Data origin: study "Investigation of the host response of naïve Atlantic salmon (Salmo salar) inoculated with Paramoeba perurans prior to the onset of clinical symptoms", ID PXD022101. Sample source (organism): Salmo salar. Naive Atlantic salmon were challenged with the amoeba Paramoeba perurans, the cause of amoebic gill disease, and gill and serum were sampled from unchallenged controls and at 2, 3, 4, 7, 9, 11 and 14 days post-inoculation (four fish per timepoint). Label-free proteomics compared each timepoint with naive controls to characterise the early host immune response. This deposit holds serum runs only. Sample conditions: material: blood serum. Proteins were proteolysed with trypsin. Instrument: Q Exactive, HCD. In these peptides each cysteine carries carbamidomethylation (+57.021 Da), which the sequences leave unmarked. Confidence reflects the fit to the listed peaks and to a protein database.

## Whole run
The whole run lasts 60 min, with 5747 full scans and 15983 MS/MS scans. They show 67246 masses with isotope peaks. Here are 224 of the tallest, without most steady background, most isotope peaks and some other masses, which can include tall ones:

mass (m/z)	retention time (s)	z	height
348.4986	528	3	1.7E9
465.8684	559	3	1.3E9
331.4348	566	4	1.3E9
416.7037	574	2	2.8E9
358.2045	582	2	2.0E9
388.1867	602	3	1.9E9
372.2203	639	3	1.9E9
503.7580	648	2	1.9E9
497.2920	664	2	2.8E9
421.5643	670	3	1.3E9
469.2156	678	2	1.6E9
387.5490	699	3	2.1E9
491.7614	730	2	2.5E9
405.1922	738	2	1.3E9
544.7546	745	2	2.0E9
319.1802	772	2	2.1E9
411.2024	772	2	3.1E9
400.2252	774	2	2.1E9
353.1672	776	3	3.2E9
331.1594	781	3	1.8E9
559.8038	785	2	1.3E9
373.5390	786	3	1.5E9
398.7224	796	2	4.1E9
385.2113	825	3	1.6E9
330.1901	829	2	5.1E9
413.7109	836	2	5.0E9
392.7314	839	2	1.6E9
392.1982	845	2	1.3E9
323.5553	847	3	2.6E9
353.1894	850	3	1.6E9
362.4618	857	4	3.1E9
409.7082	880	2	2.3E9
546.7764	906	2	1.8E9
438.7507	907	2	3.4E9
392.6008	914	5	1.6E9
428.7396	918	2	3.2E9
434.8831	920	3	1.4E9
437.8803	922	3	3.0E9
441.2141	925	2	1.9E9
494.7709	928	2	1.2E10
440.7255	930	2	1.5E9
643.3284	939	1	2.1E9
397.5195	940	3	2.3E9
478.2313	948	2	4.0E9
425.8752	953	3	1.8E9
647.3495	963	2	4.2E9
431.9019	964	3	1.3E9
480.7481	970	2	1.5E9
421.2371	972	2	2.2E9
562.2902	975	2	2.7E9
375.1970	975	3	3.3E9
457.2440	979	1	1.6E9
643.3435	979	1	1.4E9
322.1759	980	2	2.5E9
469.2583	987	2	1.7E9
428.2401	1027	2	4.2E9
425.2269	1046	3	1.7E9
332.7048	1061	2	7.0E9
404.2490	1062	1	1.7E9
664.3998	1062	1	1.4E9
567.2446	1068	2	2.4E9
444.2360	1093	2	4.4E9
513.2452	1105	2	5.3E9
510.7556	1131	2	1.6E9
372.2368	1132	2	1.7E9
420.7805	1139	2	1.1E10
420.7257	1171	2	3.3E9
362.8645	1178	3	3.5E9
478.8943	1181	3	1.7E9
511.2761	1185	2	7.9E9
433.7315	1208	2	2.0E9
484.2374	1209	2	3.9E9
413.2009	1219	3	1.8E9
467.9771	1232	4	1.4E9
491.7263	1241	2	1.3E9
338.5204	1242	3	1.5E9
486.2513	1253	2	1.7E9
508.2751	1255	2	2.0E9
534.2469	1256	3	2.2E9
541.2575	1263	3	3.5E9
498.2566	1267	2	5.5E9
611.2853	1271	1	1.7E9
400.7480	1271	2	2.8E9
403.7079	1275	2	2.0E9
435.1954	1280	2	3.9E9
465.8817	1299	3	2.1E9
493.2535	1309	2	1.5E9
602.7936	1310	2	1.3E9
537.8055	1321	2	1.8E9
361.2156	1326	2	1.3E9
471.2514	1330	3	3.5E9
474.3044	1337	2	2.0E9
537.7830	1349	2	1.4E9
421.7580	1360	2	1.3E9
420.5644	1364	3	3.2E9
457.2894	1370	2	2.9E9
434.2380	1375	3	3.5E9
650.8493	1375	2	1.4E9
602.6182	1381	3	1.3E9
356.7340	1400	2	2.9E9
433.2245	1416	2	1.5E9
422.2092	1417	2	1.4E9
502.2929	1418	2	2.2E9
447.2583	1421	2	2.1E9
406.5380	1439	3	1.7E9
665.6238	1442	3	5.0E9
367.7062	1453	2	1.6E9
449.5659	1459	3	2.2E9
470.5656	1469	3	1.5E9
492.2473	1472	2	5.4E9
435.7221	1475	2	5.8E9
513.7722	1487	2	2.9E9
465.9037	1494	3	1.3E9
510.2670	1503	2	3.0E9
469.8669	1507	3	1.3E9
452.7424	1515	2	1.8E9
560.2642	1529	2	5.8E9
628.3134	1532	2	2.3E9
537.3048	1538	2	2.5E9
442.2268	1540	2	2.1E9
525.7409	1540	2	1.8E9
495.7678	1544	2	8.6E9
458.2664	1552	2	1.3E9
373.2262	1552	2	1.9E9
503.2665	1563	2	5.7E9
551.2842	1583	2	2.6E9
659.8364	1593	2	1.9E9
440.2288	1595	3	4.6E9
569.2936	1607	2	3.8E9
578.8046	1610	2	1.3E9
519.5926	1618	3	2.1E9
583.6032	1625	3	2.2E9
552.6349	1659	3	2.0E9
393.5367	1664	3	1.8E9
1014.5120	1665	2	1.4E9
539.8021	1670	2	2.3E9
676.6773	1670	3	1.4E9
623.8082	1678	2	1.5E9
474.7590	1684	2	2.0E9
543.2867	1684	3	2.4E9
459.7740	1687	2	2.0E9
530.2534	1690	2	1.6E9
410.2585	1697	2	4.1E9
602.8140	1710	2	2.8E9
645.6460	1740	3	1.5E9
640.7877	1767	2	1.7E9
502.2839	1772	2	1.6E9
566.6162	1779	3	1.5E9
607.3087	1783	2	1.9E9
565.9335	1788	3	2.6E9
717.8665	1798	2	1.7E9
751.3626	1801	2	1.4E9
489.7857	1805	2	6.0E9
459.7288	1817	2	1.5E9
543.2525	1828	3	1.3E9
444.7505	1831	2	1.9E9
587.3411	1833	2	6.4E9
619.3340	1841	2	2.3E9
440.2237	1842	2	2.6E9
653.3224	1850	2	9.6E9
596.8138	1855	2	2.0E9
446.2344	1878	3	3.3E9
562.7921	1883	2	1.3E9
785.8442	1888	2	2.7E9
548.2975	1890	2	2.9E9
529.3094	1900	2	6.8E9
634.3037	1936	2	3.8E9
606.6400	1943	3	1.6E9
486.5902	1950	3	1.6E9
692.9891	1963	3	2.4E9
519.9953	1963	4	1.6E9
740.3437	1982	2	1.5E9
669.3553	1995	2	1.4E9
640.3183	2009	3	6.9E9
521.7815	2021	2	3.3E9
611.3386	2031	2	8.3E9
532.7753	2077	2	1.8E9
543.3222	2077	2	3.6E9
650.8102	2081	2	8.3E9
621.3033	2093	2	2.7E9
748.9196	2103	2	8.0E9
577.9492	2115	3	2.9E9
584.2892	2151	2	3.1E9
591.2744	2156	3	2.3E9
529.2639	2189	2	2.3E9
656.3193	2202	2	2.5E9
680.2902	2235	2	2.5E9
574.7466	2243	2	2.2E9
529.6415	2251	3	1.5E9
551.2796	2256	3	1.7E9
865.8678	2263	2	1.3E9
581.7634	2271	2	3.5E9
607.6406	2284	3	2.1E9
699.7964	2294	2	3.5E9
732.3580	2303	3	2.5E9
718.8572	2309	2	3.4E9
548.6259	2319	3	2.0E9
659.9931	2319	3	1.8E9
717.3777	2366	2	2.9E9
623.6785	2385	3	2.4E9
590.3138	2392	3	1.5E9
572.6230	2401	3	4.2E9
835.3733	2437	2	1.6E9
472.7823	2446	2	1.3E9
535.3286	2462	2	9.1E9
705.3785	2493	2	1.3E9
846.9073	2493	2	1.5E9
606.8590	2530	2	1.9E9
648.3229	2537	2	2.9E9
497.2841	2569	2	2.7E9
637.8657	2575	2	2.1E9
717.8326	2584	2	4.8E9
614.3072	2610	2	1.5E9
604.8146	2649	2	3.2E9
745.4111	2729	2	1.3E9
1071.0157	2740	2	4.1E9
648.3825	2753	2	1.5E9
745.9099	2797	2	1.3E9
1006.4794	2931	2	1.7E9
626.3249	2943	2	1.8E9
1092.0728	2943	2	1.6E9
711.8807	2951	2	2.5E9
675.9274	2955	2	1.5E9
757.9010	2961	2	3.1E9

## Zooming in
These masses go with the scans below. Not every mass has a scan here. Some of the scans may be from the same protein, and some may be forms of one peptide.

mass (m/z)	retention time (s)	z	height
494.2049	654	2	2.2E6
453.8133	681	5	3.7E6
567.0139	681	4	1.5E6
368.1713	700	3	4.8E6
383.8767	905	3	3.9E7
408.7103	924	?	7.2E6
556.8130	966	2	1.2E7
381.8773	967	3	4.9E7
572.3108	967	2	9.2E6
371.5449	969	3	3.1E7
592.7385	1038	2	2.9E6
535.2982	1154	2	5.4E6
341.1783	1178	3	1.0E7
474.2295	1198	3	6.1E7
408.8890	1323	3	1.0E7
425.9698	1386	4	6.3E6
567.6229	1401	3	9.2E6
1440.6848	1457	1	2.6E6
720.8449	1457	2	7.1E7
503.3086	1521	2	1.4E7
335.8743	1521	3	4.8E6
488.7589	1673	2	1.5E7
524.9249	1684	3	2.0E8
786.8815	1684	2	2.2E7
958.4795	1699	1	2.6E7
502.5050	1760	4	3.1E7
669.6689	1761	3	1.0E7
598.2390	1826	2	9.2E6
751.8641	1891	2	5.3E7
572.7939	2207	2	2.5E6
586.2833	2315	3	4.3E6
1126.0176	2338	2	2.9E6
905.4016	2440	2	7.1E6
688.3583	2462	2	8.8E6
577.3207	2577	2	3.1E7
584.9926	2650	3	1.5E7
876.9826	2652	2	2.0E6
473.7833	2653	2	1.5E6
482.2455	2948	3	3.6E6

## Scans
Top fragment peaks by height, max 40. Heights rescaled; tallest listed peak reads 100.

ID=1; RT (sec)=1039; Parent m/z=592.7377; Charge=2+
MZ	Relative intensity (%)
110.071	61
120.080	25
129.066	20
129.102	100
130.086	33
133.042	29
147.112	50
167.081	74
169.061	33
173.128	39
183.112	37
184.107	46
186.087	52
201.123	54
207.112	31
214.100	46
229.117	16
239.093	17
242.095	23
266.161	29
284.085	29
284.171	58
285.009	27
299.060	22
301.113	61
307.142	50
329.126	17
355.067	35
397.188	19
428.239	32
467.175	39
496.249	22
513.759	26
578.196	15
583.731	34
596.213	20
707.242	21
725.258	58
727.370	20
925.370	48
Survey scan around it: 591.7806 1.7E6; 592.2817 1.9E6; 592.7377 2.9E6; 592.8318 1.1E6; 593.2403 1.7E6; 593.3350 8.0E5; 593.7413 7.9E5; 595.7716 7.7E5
Sequence: QMSIEECCK (99%)
Protein: a variant or close relative of Fibulin-1 (FBLN1, B5X3N0)
Peaks accounted for:
  129.102 y1-H2O
  130.086 y1-NH3
  133.042 imm(C(cam))
  147.112 y1
  242.095 b2-H2O
  307.142 y2
  329.126 b3-H2O
  467.175 y3
  583.731 parent-H2O^2
  596.213 y4
  707.242 y5-H2O
  725.258 y5
  925.370 y7

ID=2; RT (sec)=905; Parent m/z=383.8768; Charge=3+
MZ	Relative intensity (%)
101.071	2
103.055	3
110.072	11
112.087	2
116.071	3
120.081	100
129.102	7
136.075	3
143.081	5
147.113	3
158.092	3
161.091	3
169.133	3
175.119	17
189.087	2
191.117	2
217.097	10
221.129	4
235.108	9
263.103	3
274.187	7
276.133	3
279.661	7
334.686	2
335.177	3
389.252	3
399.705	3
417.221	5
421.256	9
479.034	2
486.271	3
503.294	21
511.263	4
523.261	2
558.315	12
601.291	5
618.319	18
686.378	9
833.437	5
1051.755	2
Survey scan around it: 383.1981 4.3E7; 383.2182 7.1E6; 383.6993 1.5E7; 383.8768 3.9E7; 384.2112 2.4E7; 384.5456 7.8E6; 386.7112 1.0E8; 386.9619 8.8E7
Sequence: KSTFQHFVR (99%)
Protein: Albumin 2-like (LOC106570911, A0A1S3M7K5)
Peaks accounted for:
  101.071 imm(Q)
  110.072 imm(H)
  112.087 imm(R-NH3)
  120.081 imm(F)
  158.092 y1-NH3
  161.091 internal ST-CO
  175.119 y1
  189.087 internal ST
  274.187 y2
  276.133 internal FQ
  279.661 y4^2
  335.177 y5-NH3^2
  417.221 y6^2
  421.256 y3
  511.263 y8^2
  558.315 y4
  686.378 y5
  833.437 y6

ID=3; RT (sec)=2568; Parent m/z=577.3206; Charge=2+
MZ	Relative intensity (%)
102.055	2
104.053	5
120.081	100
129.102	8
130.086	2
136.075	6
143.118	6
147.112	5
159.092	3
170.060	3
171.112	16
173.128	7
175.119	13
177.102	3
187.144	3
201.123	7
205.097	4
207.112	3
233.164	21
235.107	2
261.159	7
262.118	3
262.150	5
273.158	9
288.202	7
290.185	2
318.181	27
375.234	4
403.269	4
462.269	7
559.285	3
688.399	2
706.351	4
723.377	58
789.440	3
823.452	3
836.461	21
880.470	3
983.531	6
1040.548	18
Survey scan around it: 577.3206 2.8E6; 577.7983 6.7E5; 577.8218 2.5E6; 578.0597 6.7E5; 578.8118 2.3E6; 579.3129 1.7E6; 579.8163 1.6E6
Sequence: IGFIFNSISR (99%)
Protein: Fibulin-1 (FBLN1, B5X3N0)
Peaks accounted for:
  120.081 imm(F)
  143.118 a2
  171.112 b2
  173.128 internal SI-CO
  175.119 y1
  177.102 internal GF-CO
  201.123 internal SI
  205.097 internal GF
  233.164 internal FI-CO
  261.159 internal FI
  262.118 internal FN
  262.150 y2
  290.185 a3
  318.181 b3
  375.234 y3
  462.269 y4
  559.285 y5-NH3
  706.351 y6-NH3
  723.377 y6
  836.461 y7
  983.531 y8
  1040.548 y9

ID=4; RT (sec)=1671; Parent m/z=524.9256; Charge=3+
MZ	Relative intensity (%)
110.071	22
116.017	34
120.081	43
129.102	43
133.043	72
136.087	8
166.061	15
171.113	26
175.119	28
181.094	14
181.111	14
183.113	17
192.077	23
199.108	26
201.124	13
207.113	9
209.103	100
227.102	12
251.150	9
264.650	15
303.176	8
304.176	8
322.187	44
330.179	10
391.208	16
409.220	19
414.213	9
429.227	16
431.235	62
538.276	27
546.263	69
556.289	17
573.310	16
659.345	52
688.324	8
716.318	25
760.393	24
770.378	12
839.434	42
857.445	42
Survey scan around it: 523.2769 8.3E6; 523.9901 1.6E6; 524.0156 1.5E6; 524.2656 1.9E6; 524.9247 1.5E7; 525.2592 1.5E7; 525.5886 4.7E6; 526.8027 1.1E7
Sequence: AHISFCPTLDQQR (99%)
Protein: Inter-alpha-trypsin inhibitor heavy chain H3 (LOC106582936, A0A1S3P3C3)
Peaks accounted for:
  110.071 imm(H)
  120.081 imm(F)
  133.043 imm(C(cam))
  171.113 internal PT-CO
  175.119 y1
  181.111 a2
  183.113 internal IS-H2O
  199.108 internal PT
  201.124 internal IS
  209.103 b2
  251.150 internal HI
  303.176 y2
  304.176 b3-H2O
  322.187 b3
  330.179 y5^2
  391.208 b4-H2O
  409.220 b4
  414.213 y3-NH3
  429.227 y7^2
  431.235 y3
  538.276 b5-H2O
  546.263 y4
  556.289 b5
  659.345 y5
  688.324 a6
  716.318 b6
  760.393 y6
  839.434 y7-H2O
  857.445 y7

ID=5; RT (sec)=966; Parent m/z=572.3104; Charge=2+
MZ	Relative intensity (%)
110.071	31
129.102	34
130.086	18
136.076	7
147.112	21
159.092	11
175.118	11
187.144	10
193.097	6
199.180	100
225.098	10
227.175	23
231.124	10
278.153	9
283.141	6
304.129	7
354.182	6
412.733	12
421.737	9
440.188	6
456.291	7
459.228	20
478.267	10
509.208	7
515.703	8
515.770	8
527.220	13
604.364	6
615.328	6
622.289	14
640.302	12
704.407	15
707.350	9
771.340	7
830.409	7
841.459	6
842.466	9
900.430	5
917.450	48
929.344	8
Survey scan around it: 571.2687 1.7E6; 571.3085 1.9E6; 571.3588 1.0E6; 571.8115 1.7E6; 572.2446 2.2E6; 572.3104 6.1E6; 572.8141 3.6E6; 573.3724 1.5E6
Sequence: IISTNHSIMK (99%)
Protein: Albumin 2-like (LOC106570911, A0A1S3M7K5)
Peaks accounted for:
  110.071 imm(H)
  129.102 y1-H2O
  130.086 y1-NH3
  147.112 y1
  199.180 a2
  225.098 internal HS
  227.175 b2
  278.153 y2
  440.188 internal STNH
  459.228 y8^2
  478.267 y4
  515.770 y9^2
  615.328 y5
  830.409 y7
  900.430 y8-NH3
  917.450 y8

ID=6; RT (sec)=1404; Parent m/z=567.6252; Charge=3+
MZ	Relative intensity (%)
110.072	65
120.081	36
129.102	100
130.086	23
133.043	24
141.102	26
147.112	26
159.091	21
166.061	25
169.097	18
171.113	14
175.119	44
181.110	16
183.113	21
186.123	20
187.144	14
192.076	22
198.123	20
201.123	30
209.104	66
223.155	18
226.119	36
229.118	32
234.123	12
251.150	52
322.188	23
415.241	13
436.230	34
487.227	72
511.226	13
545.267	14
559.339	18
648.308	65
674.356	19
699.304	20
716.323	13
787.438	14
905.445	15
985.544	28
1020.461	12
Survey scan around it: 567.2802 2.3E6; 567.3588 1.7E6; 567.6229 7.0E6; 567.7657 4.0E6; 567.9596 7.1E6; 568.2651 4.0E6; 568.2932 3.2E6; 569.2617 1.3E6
Compared with scan 4, this peptide measures about 128.10 Da heavier. The peaks in common include that scan's b2, b3 and b6. Shifted by that mass: that scan's y3 to 559.339 (y4 here), y4 to 674.356 (y5 here), y5 to 787.438 (y6 here), y7 to 985.544 (y8 here).
Sequence: AHISFCPTLDQQRK (99%)
Protein: Inter-alpha-trypsin inhibitor heavy chain H3 (LOC106582936, A0A1S3P3C3)
Peaks accounted for:
  110.072 imm(H)
  120.081 imm(F)
  129.102 y1-H2O
  130.086 y1-NH3
  133.043 imm(C(cam))
  147.112 y1
  181.110 a2
  209.104 b2
  322.188 b3
  436.230 y7-NH3^2
  559.339 y4
  674.356 y5
  716.323 b6
  787.438 y6
  985.544 y8

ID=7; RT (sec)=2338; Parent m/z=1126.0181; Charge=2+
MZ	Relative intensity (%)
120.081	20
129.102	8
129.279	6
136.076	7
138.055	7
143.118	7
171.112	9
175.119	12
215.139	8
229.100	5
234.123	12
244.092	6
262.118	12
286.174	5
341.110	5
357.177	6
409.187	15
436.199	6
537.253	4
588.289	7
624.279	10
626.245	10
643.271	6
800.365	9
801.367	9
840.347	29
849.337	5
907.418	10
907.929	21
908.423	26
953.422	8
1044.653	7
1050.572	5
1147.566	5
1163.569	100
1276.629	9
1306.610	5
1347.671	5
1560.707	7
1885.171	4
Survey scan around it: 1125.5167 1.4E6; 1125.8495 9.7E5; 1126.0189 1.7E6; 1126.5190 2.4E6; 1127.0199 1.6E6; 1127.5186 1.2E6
Sequence: GIDNQDCTAIPLISESTTCR (50%); GIDNQDCTALPLISESTTCR (50%)
Protein: Fibulin-1 (FBLN1, B5X3N0)
Fragments explained for the first candidate:
  143.118 a2
  171.112 b2
  175.119 y1
  244.092 internal QD
  286.174 internal TAI
  436.199 y3
  537.253 y4
  624.279 y5
  626.245 b6-NH3
  643.271 b6
  840.347 y7
  953.422 y8
  1163.569 y10
  1347.671 y12

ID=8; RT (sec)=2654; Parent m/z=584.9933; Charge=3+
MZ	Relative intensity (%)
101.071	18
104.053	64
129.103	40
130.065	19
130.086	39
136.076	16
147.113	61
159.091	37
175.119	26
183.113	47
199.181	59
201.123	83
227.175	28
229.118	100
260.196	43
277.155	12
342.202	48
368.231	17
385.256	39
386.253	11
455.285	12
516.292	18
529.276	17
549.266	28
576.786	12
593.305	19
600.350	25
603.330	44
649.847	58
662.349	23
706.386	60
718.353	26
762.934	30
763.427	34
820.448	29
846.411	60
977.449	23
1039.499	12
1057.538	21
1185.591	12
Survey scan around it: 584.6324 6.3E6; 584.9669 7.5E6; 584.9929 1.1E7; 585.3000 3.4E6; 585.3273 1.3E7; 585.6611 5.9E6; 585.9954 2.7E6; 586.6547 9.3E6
Sequence: LDLLLQGDREPGWLK (99%)
Protein: Cholesteryl ester transfer protein (LOC106560849, A0A1S3KM58)
Peaks accounted for:
  101.071 imm(Q)
  129.103 y1-H2O
  130.086 y1-NH3
  147.113 y1
  159.091 imm(W)
  199.181 internal LL-CO
  201.123 a2
  227.175 internal LL
  229.118 b2
  260.196 y2
  342.202 b3
  455.285 b4
  529.276 y9^2
  593.305 y10^2
  600.350 y5
  649.847 y11^2
  706.386 y12^2
  762.934 y13^2
  820.448 y14^2
  1057.538 y9
  1185.591 y10
Looks chimeric with: ISGQYLIMGADSMPIR/3 at m/z 584.63, with y1 175.119, y3 385.256, y4 516.292, b5 549.266, y5 603.330, b6 662.349, y6 718.353, y8 846.411, y9 977.449

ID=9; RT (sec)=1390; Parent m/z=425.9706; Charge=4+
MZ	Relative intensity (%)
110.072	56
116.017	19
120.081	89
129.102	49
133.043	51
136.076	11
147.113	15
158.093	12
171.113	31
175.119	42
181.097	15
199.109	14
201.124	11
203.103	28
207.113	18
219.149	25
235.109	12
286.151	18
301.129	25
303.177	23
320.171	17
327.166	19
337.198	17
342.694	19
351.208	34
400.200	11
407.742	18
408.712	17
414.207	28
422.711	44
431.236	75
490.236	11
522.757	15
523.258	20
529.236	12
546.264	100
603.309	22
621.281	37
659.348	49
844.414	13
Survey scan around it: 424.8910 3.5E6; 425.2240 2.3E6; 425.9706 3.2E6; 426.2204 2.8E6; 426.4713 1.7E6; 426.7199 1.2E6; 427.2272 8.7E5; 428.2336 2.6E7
Relative to scan 4, the neutral mass is about 128.10 Da heavier. Recurring here: scan 4's y1, y2, y3, y4 and y5. Shifted by that mass: that scan's b2 to 337.198 (b3 here), b6 to 844.414 (b7 here).
Sequence: KAHISFCPTLDQQR (99%)
Protein: Inter-alpha-trypsin inhibitor heavy chain H3 (LOC106582936, A0A1S3P3C3)
Peaks accounted for:
  110.072 imm(H)
  120.081 imm(F)
  133.043 imm(C(cam))
  158.093 y1-NH3
  171.113 internal PT-CO
  175.119 y1
  181.097 internal PT-H2O
  199.109 internal PT
  201.124 internal IS
  207.113 internal SF-CO
  235.109 internal SF
  286.151 y2-NH3
  303.177 y2
  320.171 b3-NH3
  337.198 b3
  342.694 b6^2
  414.207 y3-NH3
  422.711 b7^2
  431.236 y3
  529.236 y4-NH3
  546.264 y4
  659.348 y5
  844.414 b7

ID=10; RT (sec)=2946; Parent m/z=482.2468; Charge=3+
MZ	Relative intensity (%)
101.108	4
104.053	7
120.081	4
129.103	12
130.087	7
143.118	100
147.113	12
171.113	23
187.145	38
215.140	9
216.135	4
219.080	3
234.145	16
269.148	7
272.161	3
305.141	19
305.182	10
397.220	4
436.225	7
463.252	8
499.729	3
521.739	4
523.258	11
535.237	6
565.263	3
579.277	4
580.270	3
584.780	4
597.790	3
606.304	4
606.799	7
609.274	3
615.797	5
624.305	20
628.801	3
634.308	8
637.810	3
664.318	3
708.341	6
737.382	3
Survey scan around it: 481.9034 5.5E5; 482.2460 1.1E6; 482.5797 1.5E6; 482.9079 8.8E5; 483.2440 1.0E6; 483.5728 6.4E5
Sequence: no peptide assigned

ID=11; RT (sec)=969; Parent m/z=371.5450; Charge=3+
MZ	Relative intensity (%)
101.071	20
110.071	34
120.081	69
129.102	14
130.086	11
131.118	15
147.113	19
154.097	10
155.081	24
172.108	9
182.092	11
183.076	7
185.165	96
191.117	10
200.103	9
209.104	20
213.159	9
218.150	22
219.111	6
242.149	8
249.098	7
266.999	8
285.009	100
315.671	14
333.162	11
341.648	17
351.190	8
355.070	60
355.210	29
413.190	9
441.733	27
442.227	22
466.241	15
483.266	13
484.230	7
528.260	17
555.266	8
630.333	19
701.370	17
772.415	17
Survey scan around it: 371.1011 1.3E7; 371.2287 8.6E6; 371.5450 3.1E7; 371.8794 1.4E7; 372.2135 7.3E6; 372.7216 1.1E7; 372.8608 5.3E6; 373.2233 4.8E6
Sequence: VIQAAFQHAK (99%)
Protein: Cholesteryl ester transfer protein (LOC106560849, A0A1S3KM58)
Peaks accounted for:
  101.071 imm(Q)
  110.071 imm(H)
  120.081 imm(F)
  129.102 y1-H2O
  130.086 y1-NH3
  147.113 y1
  172.108 internal QA-CO
  185.165 a2
  191.117 internal AF-CO
  200.103 internal QA
  209.104 internal HA
  213.159 b2
  218.150 y2
  219.111 internal AF
  242.149 internal IQ
  315.671 y5^2
  351.190 y6^2
  355.210 y3
  413.190 internal FQH
  442.227 y8-NH3^2
  466.241 y4-NH3
  483.266 y4
  484.230 internal AFQH
  630.333 y5
  701.370 y6
  772.415 y7

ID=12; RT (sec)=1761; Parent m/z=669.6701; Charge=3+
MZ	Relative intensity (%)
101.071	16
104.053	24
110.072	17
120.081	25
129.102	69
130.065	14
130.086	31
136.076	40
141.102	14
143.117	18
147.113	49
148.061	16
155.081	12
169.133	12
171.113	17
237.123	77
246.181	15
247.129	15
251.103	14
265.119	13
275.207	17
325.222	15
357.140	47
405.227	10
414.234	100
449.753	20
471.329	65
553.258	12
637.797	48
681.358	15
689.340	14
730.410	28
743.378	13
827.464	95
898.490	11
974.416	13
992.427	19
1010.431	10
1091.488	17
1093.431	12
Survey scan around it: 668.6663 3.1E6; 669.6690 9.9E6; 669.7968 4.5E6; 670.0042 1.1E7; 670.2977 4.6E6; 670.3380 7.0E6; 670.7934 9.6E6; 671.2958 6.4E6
Sequence: TYFSHWTSVAPGSDPVKK (90%)
Protein: Hemoglobin subunit alpha-4 (HBA4, C0H789) (or a close relative)
Peaks accounted for:
  110.072 imm(H)
  120.081 imm(F)
  129.102 y1-H2O
  130.086 y1-NH3
  136.076 imm(Y)
  143.117 internal VA-CO
  147.113 y1
  155.081 internal PG
  171.113 internal VA
  237.123 a2
  265.119 b2
  275.207 y2
  325.222 internal PVK
  357.140 internal PGSD
  405.227 y8-H2O^2
  414.234 y8^2
  449.753 y9^2
  471.329 y4
  553.258 internal PGSDPV
  730.410 y7
  827.464 y8
  898.490 y9
  992.427 b8-H2O
  1010.431 b8
  1091.488 b9-H2O

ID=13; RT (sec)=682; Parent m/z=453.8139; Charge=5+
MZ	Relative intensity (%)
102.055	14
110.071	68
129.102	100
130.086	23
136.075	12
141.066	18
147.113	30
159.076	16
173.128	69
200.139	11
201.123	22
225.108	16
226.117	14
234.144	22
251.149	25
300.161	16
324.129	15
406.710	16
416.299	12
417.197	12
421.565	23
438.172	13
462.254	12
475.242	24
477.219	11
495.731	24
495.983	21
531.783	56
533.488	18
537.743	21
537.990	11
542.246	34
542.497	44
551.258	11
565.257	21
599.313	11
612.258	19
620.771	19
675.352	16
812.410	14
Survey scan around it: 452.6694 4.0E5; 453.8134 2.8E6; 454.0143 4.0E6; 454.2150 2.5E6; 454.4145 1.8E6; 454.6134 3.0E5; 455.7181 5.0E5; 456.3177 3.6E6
Sequence: VGEHNINDKEGTEQDHEVSK (90%)
Protein: Coagulation factor IX (f9a, A0A1S3STQ4)
Peaks accounted for:
  102.055 imm(E)
  110.071 imm(H)
  129.102 a2
  130.086 y1-NH3
  147.113 y1
  234.144 y2
  300.161 y5^2
  324.129 internal GEH
  438.172 internal GEHN
  462.254 y4
  477.219 y8-H2O^2
  495.731 b9-NH3^2
  565.257 y10^2
  599.313 y5
  620.771 y11-H2O^2

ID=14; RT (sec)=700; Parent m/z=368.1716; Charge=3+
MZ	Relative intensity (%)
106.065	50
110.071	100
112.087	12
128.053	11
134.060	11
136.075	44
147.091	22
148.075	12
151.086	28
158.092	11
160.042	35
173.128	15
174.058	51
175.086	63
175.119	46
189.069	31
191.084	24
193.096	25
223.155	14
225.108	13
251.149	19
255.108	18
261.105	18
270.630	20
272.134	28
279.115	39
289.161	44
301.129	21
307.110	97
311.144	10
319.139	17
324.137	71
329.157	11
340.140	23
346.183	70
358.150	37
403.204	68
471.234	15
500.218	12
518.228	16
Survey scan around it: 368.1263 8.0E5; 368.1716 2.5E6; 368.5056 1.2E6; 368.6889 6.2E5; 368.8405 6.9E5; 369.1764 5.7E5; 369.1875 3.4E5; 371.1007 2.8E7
Sequence: GYHLNDGGNR (99%)
Protein: Fibulin-1 (FBLN1, B5X3N0)
Peaks accounted for:
  110.071 imm(H)
  112.087 imm(R-NH3)
  136.075 imm(Y)
  158.092 y1-NH3
  175.119 y1
  193.096 a2
  223.155 internal HL-CO
  251.149 internal HL
  272.134 y2-NH3
  289.161 y2
  301.129 internal YH
  329.157 y3-NH3
  340.140 b3-H2O
  346.183 y3
  358.150 b3
  403.204 y4
  471.234 b4
  500.218 y5-H2O
  518.228 y5

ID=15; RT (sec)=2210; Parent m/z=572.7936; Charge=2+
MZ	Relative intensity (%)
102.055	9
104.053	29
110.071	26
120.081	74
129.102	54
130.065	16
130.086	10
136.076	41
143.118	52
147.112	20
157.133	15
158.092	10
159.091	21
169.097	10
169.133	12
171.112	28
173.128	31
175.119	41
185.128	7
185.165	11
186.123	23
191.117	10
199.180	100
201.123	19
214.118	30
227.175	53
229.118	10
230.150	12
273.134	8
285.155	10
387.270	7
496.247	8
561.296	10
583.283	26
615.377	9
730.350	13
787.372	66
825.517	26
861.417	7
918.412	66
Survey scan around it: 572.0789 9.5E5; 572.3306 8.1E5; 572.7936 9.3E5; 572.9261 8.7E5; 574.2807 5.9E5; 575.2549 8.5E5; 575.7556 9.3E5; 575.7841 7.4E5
Sequence: LLMGFSTYGR (99%)
Protein: chitinase (LOC106565309, A0A1S3LA77)
Peaks accounted for:
  104.053 imm(M)
  120.081 imm(F)
  136.076 imm(Y)
  158.092 y1-NH3
  175.119 y1
  199.180 a2
  227.175 b2
  496.247 y4
  583.283 y5
  730.350 y6
  787.372 y7
  918.412 y8

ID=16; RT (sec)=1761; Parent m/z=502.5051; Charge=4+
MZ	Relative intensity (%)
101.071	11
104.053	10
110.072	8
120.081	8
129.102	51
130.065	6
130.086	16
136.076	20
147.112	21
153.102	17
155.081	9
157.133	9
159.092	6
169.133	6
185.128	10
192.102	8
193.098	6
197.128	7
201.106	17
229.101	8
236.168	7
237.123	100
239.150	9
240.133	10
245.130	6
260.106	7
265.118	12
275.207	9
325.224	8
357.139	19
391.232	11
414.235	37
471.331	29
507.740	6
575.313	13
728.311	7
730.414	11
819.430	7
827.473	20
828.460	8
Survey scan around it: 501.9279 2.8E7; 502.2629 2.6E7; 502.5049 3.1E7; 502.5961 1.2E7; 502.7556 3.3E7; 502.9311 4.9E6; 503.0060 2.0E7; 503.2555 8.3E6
Same neutral mass as scan 12, in a different charge state and at about the same time. Shared peaks include that scan's b2, y1, y2, y4, y7, y8 and y8^2.
Sequence: TYFSHWTSVAPGSDPVKK (90%)
Protein: Hemoglobin subunit alpha-4 (HBA4, C0H789) (or a close relative)
Peaks accounted for:
  110.072 imm(H)
  120.081 imm(F)
  129.102 y1-H2O
  130.086 y1-NH3
  136.076 imm(Y)
  147.112 y1
  155.081 internal PG
  159.092 imm(W)
  169.133 internal PV-CO
  197.128 internal PV
  236.168 y4^2
  237.123 a2
  265.118 b2
  275.207 y2
  325.224 internal PVK
  357.139 internal PGSD
  414.235 y8^2
  471.331 y4
  730.414 y7
  827.473 y8

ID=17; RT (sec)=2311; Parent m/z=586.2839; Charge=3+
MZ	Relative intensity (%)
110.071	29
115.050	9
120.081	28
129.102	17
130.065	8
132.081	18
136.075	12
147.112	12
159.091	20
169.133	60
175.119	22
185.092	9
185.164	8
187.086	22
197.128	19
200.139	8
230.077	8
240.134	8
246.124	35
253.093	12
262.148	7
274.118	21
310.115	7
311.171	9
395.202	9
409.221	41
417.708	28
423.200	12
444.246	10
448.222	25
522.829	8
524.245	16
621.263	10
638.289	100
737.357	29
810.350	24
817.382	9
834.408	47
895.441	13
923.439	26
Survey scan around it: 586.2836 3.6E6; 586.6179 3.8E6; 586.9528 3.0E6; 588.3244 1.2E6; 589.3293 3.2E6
Sequence: SWNIHDGLPVNDFSR (99%)
Protein: a variant or close relative of Malate dehydrogenase (MDHC, B5X2Q1)
Peaks accounted for:
  110.071 imm(H)
  120.081 imm(F)
  159.091 imm(W)
  169.133 internal PV-CO
  175.119 y1
  197.128 internal PV
  230.077 internal ND
  246.124 a2
  253.093 internal HD
  262.148 y2
  274.118 b2
  310.115 internal HDG
  311.171 internal PVN
  409.221 y3
  417.708 y7^2
  423.200 internal IHDG
  524.245 y4
  621.263 y5-NH3
  638.289 y5
  737.357 y6
  810.350 b7
  817.382 y7-NH3
  834.408 y7
  895.441 a8
  923.439 b8

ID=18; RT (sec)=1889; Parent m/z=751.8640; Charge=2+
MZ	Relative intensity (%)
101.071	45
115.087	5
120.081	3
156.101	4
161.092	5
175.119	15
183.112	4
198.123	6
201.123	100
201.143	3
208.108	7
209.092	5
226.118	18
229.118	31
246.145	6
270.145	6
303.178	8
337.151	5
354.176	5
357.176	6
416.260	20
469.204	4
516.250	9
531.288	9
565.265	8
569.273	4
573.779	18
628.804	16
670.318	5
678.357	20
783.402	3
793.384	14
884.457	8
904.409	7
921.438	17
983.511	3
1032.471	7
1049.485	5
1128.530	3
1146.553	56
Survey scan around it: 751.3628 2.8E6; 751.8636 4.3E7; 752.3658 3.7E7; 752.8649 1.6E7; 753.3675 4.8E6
Sequence: DIQPQQDFDLQR (99%)
Protein: Lipocalin-15 (lcn15, A0A1S3PHD4)
Peaks accounted for:
  101.071 imm(Q)
  120.081 imm(F)
  175.119 y1
  198.123 internal QP-CO
  201.123 a2
  226.118 internal QP
  229.118 b2
  303.178 y2
  354.176 internal QPQ
  357.176 b3
  416.260 y3
  469.204 internal PQQD
  516.250 y8-H2O^2
  531.288 y4
  565.265 b5-NH3
  573.779 y9^2
  628.804 y10-H2O^2
  678.357 y5
  793.384 y6
  904.409 y7-NH3
  921.438 y7
  1032.471 y8-NH3
  1146.553 y9

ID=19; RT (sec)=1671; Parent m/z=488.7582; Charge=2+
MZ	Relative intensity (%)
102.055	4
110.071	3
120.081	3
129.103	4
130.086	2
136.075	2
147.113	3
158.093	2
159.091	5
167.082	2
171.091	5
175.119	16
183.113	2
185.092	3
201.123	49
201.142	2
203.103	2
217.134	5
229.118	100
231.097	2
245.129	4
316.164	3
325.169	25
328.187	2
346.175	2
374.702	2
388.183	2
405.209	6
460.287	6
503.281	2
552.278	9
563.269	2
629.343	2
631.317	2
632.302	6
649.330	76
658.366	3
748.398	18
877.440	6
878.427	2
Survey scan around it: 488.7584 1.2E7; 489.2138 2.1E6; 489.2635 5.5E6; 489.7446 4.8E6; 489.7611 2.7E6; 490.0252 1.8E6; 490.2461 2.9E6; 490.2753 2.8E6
Sequence: VEVPFTER (99%)
Protein: Coagulation factor IX (f9a, A0A1S3STQ4)
Peaks accounted for:
  102.055 imm(E)
  120.081 imm(F)
  158.093 y1-NH3
  175.119 y1
  201.123 a2
  203.103 internal TE-CO
  217.134 internal PF-CO
  229.118 b2
  231.097 internal TE
  245.129 internal PF
  316.164 y5-H2O^2
  325.169 y5^2
  328.187 b3
  346.175 internal PFT
  374.702 y6^2
  388.183 y3-NH3
  405.209 y3
  552.278 y4
  631.317 y5-H2O
  632.302 y5-NH3
  649.330 y5
  748.398 y6
  877.440 y7

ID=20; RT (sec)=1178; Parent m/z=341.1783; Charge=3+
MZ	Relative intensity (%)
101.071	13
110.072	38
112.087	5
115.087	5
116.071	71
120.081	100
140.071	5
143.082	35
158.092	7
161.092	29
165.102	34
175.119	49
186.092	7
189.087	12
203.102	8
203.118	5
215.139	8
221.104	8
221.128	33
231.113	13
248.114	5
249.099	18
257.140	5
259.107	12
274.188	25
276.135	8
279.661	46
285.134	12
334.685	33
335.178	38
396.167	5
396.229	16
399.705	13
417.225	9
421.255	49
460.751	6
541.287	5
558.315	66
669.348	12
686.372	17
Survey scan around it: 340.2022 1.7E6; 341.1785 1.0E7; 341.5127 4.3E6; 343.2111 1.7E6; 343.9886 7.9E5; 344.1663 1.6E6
Relative to scan 2, the neutral mass is about 128.10 Da lighter. The peaks in common include scan 2's y1, y2, y3, y4, y4^2, y5 and y6^2.
Sequence: STFQHFVR (99%)
Protein: Albumin 2-like (LOC106570911, A0A1S3M7K5)
Peaks accounted for:
  101.071 imm(Q)
  110.072 imm(H)
  112.087 imm(R-NH3)
  120.081 imm(F)
  158.092 y1-NH3
  161.092 a2
  175.119 y1
  189.087 b2
  257.140 internal HF-CO
  274.188 y2
  276.135 internal FQ
  279.661 y4^2
  285.134 internal HF
  335.178 parent-H2O^3
  417.225 y6^2
  421.255 y3
  541.287 y4-NH3
  558.315 y4
  669.348 y5-NH3
  686.372 y5

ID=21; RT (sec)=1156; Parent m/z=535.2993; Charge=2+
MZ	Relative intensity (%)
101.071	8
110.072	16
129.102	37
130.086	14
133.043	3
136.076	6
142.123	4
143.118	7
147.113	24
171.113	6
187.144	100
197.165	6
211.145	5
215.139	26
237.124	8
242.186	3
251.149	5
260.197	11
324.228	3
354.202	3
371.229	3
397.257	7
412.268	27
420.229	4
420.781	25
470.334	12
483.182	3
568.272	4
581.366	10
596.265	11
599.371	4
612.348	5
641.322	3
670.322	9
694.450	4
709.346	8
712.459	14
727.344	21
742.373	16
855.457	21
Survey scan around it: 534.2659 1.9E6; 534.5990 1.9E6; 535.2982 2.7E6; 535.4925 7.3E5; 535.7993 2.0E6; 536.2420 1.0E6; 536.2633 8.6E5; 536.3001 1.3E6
Sequence: TIITEDHLK (99%)
Protein: Albumin 2-like (LOC106570911, A0A1S3M7K5)
Peaks accounted for:
  110.072 imm(H)
  129.102 y1-H2O
  130.086 y1-NH3
  147.113 y1
  187.144 a2
  215.139 b2
  242.186 y2-H2O
  251.149 internal HL
  260.197 y2
  397.257 y3
  483.182 internal TEDH
  641.322 y5
  742.373 y6
  855.457 y7

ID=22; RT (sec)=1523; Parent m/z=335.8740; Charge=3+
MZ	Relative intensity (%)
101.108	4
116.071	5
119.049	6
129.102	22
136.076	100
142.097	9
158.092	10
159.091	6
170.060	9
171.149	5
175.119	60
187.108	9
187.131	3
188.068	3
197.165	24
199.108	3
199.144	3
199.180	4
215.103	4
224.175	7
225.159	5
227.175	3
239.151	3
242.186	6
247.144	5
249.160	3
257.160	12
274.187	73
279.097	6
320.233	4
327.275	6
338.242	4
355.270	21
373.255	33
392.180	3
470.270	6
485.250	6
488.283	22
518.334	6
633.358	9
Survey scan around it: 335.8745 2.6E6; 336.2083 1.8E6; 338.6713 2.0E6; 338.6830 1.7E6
Sequence: KLLYDVVR (99%)
Protein: Albumin 2-like (LOC106570911, A0A1S3M7K5)
Peaks accounted for:
  101.108 a1
  136.076 imm(Y)
  158.092 y1-NH3
  171.149 internal VV-CO
  175.119 y1
  187.108 internal DV-CO
  187.131 y3^2
  199.144 internal VV
  199.180 internal LL-CO
  215.103 internal DV
  224.175 b2-H2O
  225.159 b2-NH3
  227.175 internal LL
  242.186 b2
  257.160 y2-NH3
  274.187 y2
  279.097 internal YD
  327.275 a3
  338.242 b3-NH3
  355.270 b3
  373.255 y3
  392.180 internal LYD
  470.270 y4-H2O
  488.283 y4
  518.334 b4
  633.358 b5

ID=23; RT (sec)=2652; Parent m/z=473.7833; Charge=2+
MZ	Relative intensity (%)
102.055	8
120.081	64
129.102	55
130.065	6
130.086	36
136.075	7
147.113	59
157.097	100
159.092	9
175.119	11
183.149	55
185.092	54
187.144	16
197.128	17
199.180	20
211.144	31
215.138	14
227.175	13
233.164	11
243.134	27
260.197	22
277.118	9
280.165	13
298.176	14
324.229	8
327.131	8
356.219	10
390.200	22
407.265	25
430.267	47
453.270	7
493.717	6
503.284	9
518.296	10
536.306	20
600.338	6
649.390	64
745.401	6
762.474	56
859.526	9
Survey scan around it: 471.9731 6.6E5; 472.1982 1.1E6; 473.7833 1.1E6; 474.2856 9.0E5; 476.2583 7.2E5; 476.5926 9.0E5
Sequence: SPLLEFLK (99%)
Protein: AMP deaminase (ampd1, B5DFU7)
Peaks accounted for:
  102.055 imm(E)
  120.081 imm(F)
  129.102 y1-H2O
  130.086 y1-NH3
  147.113 y1
  157.097 a2
  183.149 internal PL-CO
  185.092 b2
  199.180 internal LL-CO
  211.144 internal PL
  215.138 internal LE-CO
  227.175 internal LL
  243.134 internal LE
  260.197 y2
  277.118 internal EF
  280.165 b3-H2O
  298.176 b3
  324.229 internal PLL
  356.219 internal LLE
  390.200 internal LEF
  407.265 y3
  430.267 y7^2
  453.270 internal PLLE
  503.284 internal LLEF
  518.296 y4-H2O
  536.306 y4
  600.338 internal PLLEF
  649.390 y5
  762.474 y6
  859.526 y7

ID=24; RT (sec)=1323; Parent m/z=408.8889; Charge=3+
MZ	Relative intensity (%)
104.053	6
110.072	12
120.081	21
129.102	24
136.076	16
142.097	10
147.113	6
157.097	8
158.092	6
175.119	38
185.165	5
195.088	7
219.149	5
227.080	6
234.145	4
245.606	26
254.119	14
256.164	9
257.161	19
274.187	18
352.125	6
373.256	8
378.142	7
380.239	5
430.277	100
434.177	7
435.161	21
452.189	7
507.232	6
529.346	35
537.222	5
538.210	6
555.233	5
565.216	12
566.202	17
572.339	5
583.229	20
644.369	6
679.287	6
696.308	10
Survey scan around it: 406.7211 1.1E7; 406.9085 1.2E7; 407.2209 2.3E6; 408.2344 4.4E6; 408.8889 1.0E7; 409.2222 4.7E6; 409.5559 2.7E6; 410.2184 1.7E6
Sequence: QEHGMIVGVVR (99%)
Protein: Fibulin-1 (FBLN1, B5X3N0)
Peaks accounted for:
  104.053 imm(M)
  110.072 imm(H)
  129.102 internal VG-CO
  157.097 internal VG
  158.092 y1-NH3
  175.119 y1
  195.088 internal HG
  256.164 internal VGV
  257.161 y2-NH3
  274.187 y2
  373.256 y3
  378.142 b3-NH3
  430.277 y4
  434.177 b4-H2O
  435.161 b4-NH3
  452.189 b4
  529.346 y5
  555.233 a5
  565.216 b5-H2O
  566.202 b5-NH3
  583.229 b5
  679.287 b6-NH3
  696.308 b6

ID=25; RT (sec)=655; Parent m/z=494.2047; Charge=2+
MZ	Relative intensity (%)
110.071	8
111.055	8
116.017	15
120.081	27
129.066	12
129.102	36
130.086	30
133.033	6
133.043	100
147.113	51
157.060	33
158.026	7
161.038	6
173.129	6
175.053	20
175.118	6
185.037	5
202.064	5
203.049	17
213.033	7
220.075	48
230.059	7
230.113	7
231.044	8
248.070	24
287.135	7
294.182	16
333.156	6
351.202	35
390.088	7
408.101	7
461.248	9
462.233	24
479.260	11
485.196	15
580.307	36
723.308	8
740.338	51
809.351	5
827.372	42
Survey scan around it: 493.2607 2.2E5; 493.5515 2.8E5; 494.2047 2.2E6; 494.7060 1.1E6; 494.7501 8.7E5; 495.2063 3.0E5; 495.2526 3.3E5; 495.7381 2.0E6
Sequence: CSCTQGFK (99%)
Protein: Fibulin-1 (FBLN1, B5X3N0)
Peaks accounted for:
  120.081 imm(F)
  129.102 y1-H2O
  130.086 y1-NH3
  133.043 a1
  147.113 y1
  220.075 a2
  230.059 b2-H2O
  230.113 internal TQ
  248.070 b2
  287.135 internal TQG
  294.182 y2
  333.156 internal QGF
  351.202 y3
  390.088 b3-H2O
  408.101 b3
  461.248 y4-H2O
  462.233 y4-NH3
  479.260 y4
  485.196 parent-H2O^2
  580.307 y5
  723.308 y6-NH3
  740.338 y6
  827.372 y7

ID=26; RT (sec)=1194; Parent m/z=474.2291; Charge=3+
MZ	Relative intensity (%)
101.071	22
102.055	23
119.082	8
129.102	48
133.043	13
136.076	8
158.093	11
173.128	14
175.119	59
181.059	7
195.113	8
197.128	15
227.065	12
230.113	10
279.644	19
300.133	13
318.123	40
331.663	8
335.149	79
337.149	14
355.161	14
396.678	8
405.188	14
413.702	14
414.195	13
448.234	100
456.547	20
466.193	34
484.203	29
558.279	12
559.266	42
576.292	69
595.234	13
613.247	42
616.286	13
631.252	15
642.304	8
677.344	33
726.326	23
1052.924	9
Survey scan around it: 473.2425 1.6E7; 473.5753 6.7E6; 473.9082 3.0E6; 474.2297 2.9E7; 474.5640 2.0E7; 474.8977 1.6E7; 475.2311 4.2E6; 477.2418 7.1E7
Sequence: no reliable match

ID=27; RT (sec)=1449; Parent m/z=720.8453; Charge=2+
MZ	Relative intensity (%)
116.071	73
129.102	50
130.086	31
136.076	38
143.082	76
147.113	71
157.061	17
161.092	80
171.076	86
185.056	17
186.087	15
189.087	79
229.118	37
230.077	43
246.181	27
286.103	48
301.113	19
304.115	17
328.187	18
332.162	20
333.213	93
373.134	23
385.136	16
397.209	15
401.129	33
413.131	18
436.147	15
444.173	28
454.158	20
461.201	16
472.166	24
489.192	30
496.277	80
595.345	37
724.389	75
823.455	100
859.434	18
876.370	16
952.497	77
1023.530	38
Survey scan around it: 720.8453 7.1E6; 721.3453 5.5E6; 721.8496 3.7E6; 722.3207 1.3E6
Sequence: STDNAEVEVYSVK (99%)
Protein: Inter-alpha-trypsin inhibitor heavy chain H3 (LOC106582936, A0A1S3P3C3)
Peaks accounted for:
  129.102 y1-H2O
  130.086 y1-NH3
  136.076 imm(Y)
  147.113 y1
  161.092 a2
  171.076 b2-H2O
  186.087 internal NA
  189.087 b2
  229.118 internal EV
  230.077 internal DN
  246.181 y2
  286.103 b3-H2O
  301.113 internal DNA
  304.115 b3
  328.187 internal VEV
  333.213 y3
  401.129 b4-NH3
  461.201 a5
  472.166 b5-NH3
  489.192 b5
  496.277 y4
  595.345 y5
  724.389 y6
  823.455 y7
  952.497 y8
  1023.530 y9

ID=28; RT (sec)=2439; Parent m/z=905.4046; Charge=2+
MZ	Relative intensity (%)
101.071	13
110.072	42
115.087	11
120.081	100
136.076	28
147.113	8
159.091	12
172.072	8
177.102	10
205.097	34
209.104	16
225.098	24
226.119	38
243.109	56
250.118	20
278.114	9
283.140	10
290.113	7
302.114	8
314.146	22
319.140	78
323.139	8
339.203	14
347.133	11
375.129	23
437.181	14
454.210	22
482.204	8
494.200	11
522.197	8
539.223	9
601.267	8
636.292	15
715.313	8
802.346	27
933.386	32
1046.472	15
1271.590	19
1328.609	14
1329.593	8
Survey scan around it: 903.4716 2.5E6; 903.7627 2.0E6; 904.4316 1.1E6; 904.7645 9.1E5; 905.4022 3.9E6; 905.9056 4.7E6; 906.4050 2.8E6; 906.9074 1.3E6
Sequence: FGNYGPQLMSNTWAHS (99%)
Protein: Inter-alpha-trypsin inhibitor heavy chain H3 (LOC106582936, A0A1S3P3C3)
Peaks accounted for:
  101.071 imm(Q)
  110.072 imm(H)
  120.081 imm(F)
  136.076 imm(Y)
  159.091 imm(W)
  172.072 internal GN
  177.102 a2
  205.097 b2
  209.104 internal AH
  225.098 y2-H2O
  226.119 internal PQ
  243.109 y2
  250.118 internal NY-CO
  278.114 internal NY
  283.140 internal GPQ
  302.114 b3-NH3
  314.146 y3
  319.140 b3
  339.203 internal PQL
  454.210 a4
  482.204 b4
  522.197 b5-NH3
  539.223 b5
  601.267 y5
  636.292 y11^2
  715.313 y6
  802.346 y7
  933.386 y8
  1046.472 y9
  1271.590 y11
  1328.609 y12

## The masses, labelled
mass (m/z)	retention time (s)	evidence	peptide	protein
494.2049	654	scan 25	CSCTQGFK	FBLN1
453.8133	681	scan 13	VGEHNINDKEGTEQDHEVSK	f9a
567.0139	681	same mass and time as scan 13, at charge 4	VGEHNINDKEGTEQDHEVSK	f9a
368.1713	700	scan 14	GYHLNDGGNR	FBLN1
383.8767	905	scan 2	KSTFQHFVR	Albumin 2-like (A0A1S3M7K5)
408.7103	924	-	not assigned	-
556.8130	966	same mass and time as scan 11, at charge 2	VIQAAFQHAK	Cholesteryl ester transfer protein (A0A1S3KM58)
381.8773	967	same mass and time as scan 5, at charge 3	IISTNHSIMK	Albumin 2-like (A0A1S3M7K5)
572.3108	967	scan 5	IISTNHSIMK	Albumin 2-like (A0A1S3M7K5)
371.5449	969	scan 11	VIQAAFQHAK	Cholesteryl ester transfer protein (A0A1S3KM58)
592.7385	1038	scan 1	QMSIEECCK	a variant or close relative of FBLN1
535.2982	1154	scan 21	TIITEDHLK	Albumin 2-like (A0A1S3M7K5)
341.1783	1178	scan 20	STFQHFVR	Albumin 2-like (A0A1S3M7K5)
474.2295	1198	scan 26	not assigned	-
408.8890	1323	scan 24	QEHGMIVGVVR	FBLN1
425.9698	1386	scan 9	KAHISFCPTLDQQR	Inter-alpha-trypsin inhibitor heavy chain H3 (A0A1S3P3C3)
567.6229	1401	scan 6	AHISFCPTLDQQRK	Inter-alpha-trypsin inhibitor heavy chain H3 (A0A1S3P3C3)
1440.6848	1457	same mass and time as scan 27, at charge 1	STDNAEVEVYSVK	Inter-alpha-trypsin inhibitor heavy chain H3 (A0A1S3P3C3)
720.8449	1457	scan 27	STDNAEVEVYSVK	Inter-alpha-trypsin inhibitor heavy chain H3 (A0A1S3P3C3)
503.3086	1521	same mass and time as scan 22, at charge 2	KLLYDVVR	Albumin 2-like (A0A1S3M7K5)
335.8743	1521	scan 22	KLLYDVVR	Albumin 2-like (A0A1S3M7K5)
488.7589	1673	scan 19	VEVPFTER	f9a
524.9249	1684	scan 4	AHISFCPTLDQQR	Inter-alpha-trypsin inhibitor heavy chain H3 (A0A1S3P3C3)
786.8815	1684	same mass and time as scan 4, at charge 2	AHISFCPTLDQQR	Inter-alpha-trypsin inhibitor heavy chain H3 (A0A1S3P3C3)
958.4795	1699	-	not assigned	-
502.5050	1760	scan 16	TYFSHWTSVAPGSDPVKK	HBA4 (or a close relative)
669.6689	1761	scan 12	TYFSHWTSVAPGSDPVKK	HBA4 (or a close relative)
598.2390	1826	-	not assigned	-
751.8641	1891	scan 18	DIQPQQDFDLQR	lcn15
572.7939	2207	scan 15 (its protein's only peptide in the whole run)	LLMGFSTYGR	chitinase (A0A1S3LA77) (rests on one peptide)
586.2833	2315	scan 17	SWNIHDGLPVNDFSR	a variant or close relative of MDHC
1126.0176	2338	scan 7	GIDNQDCTAIPLISESTTCR (I or L uncertain)	FBLN1
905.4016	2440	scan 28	FGNYGPQLMSNTWAHS	Inter-alpha-trypsin inhibitor heavy chain H3 (A0A1S3P3C3)
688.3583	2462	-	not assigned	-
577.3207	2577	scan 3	IGFIFNSISR	FBLN1
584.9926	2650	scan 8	LDLLLQGDREPGWLK	Cholesteryl ester transfer protein (A0A1S3KM58)
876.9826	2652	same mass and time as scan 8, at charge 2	LDLLLQGDREPGWLK	Cholesteryl ester transfer protein (A0A1S3KM58)
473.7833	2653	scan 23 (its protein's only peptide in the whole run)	SPLLEFLK	ampd1 (rests on one peptide)
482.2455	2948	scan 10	not assigned	-

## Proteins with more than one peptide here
- Scans 1, 3, 7, 14, 24 and 25: 6 peptides of Fibulin-1 (FBLN1, B5X3N0) or of its close relatives.
- Scans 2, 5, 20, 21 and 22: 5 peptides of Albumin 2-like (LOC106570911, A0A1S3M7K5). These scans cover residues 200-208, 550-557 and 560-578 of its 608 residues.
- Scans 4, 6, 9, 27 and 28: 5 peptides of Inter-alpha-trypsin inhibitor heavy chain H3 (LOC106582936, A0A1S3P3C3). These scans cover residues 47-59, 230-244 and 652-667 of its 920 residues.
- Scans 8 and 11: 2 peptides of Cholesteryl ester transfer protein (LOC106560849, A0A1S3KM58). These scans cover residues 55-64 and 174-188 of its 498 residues.
- Scans 13 and 19: 2 peptides of Coagulation factor IX (f9a, A0A1S3STQ4). These scans cover residues 303-322 and 397-404 of its 496 residues.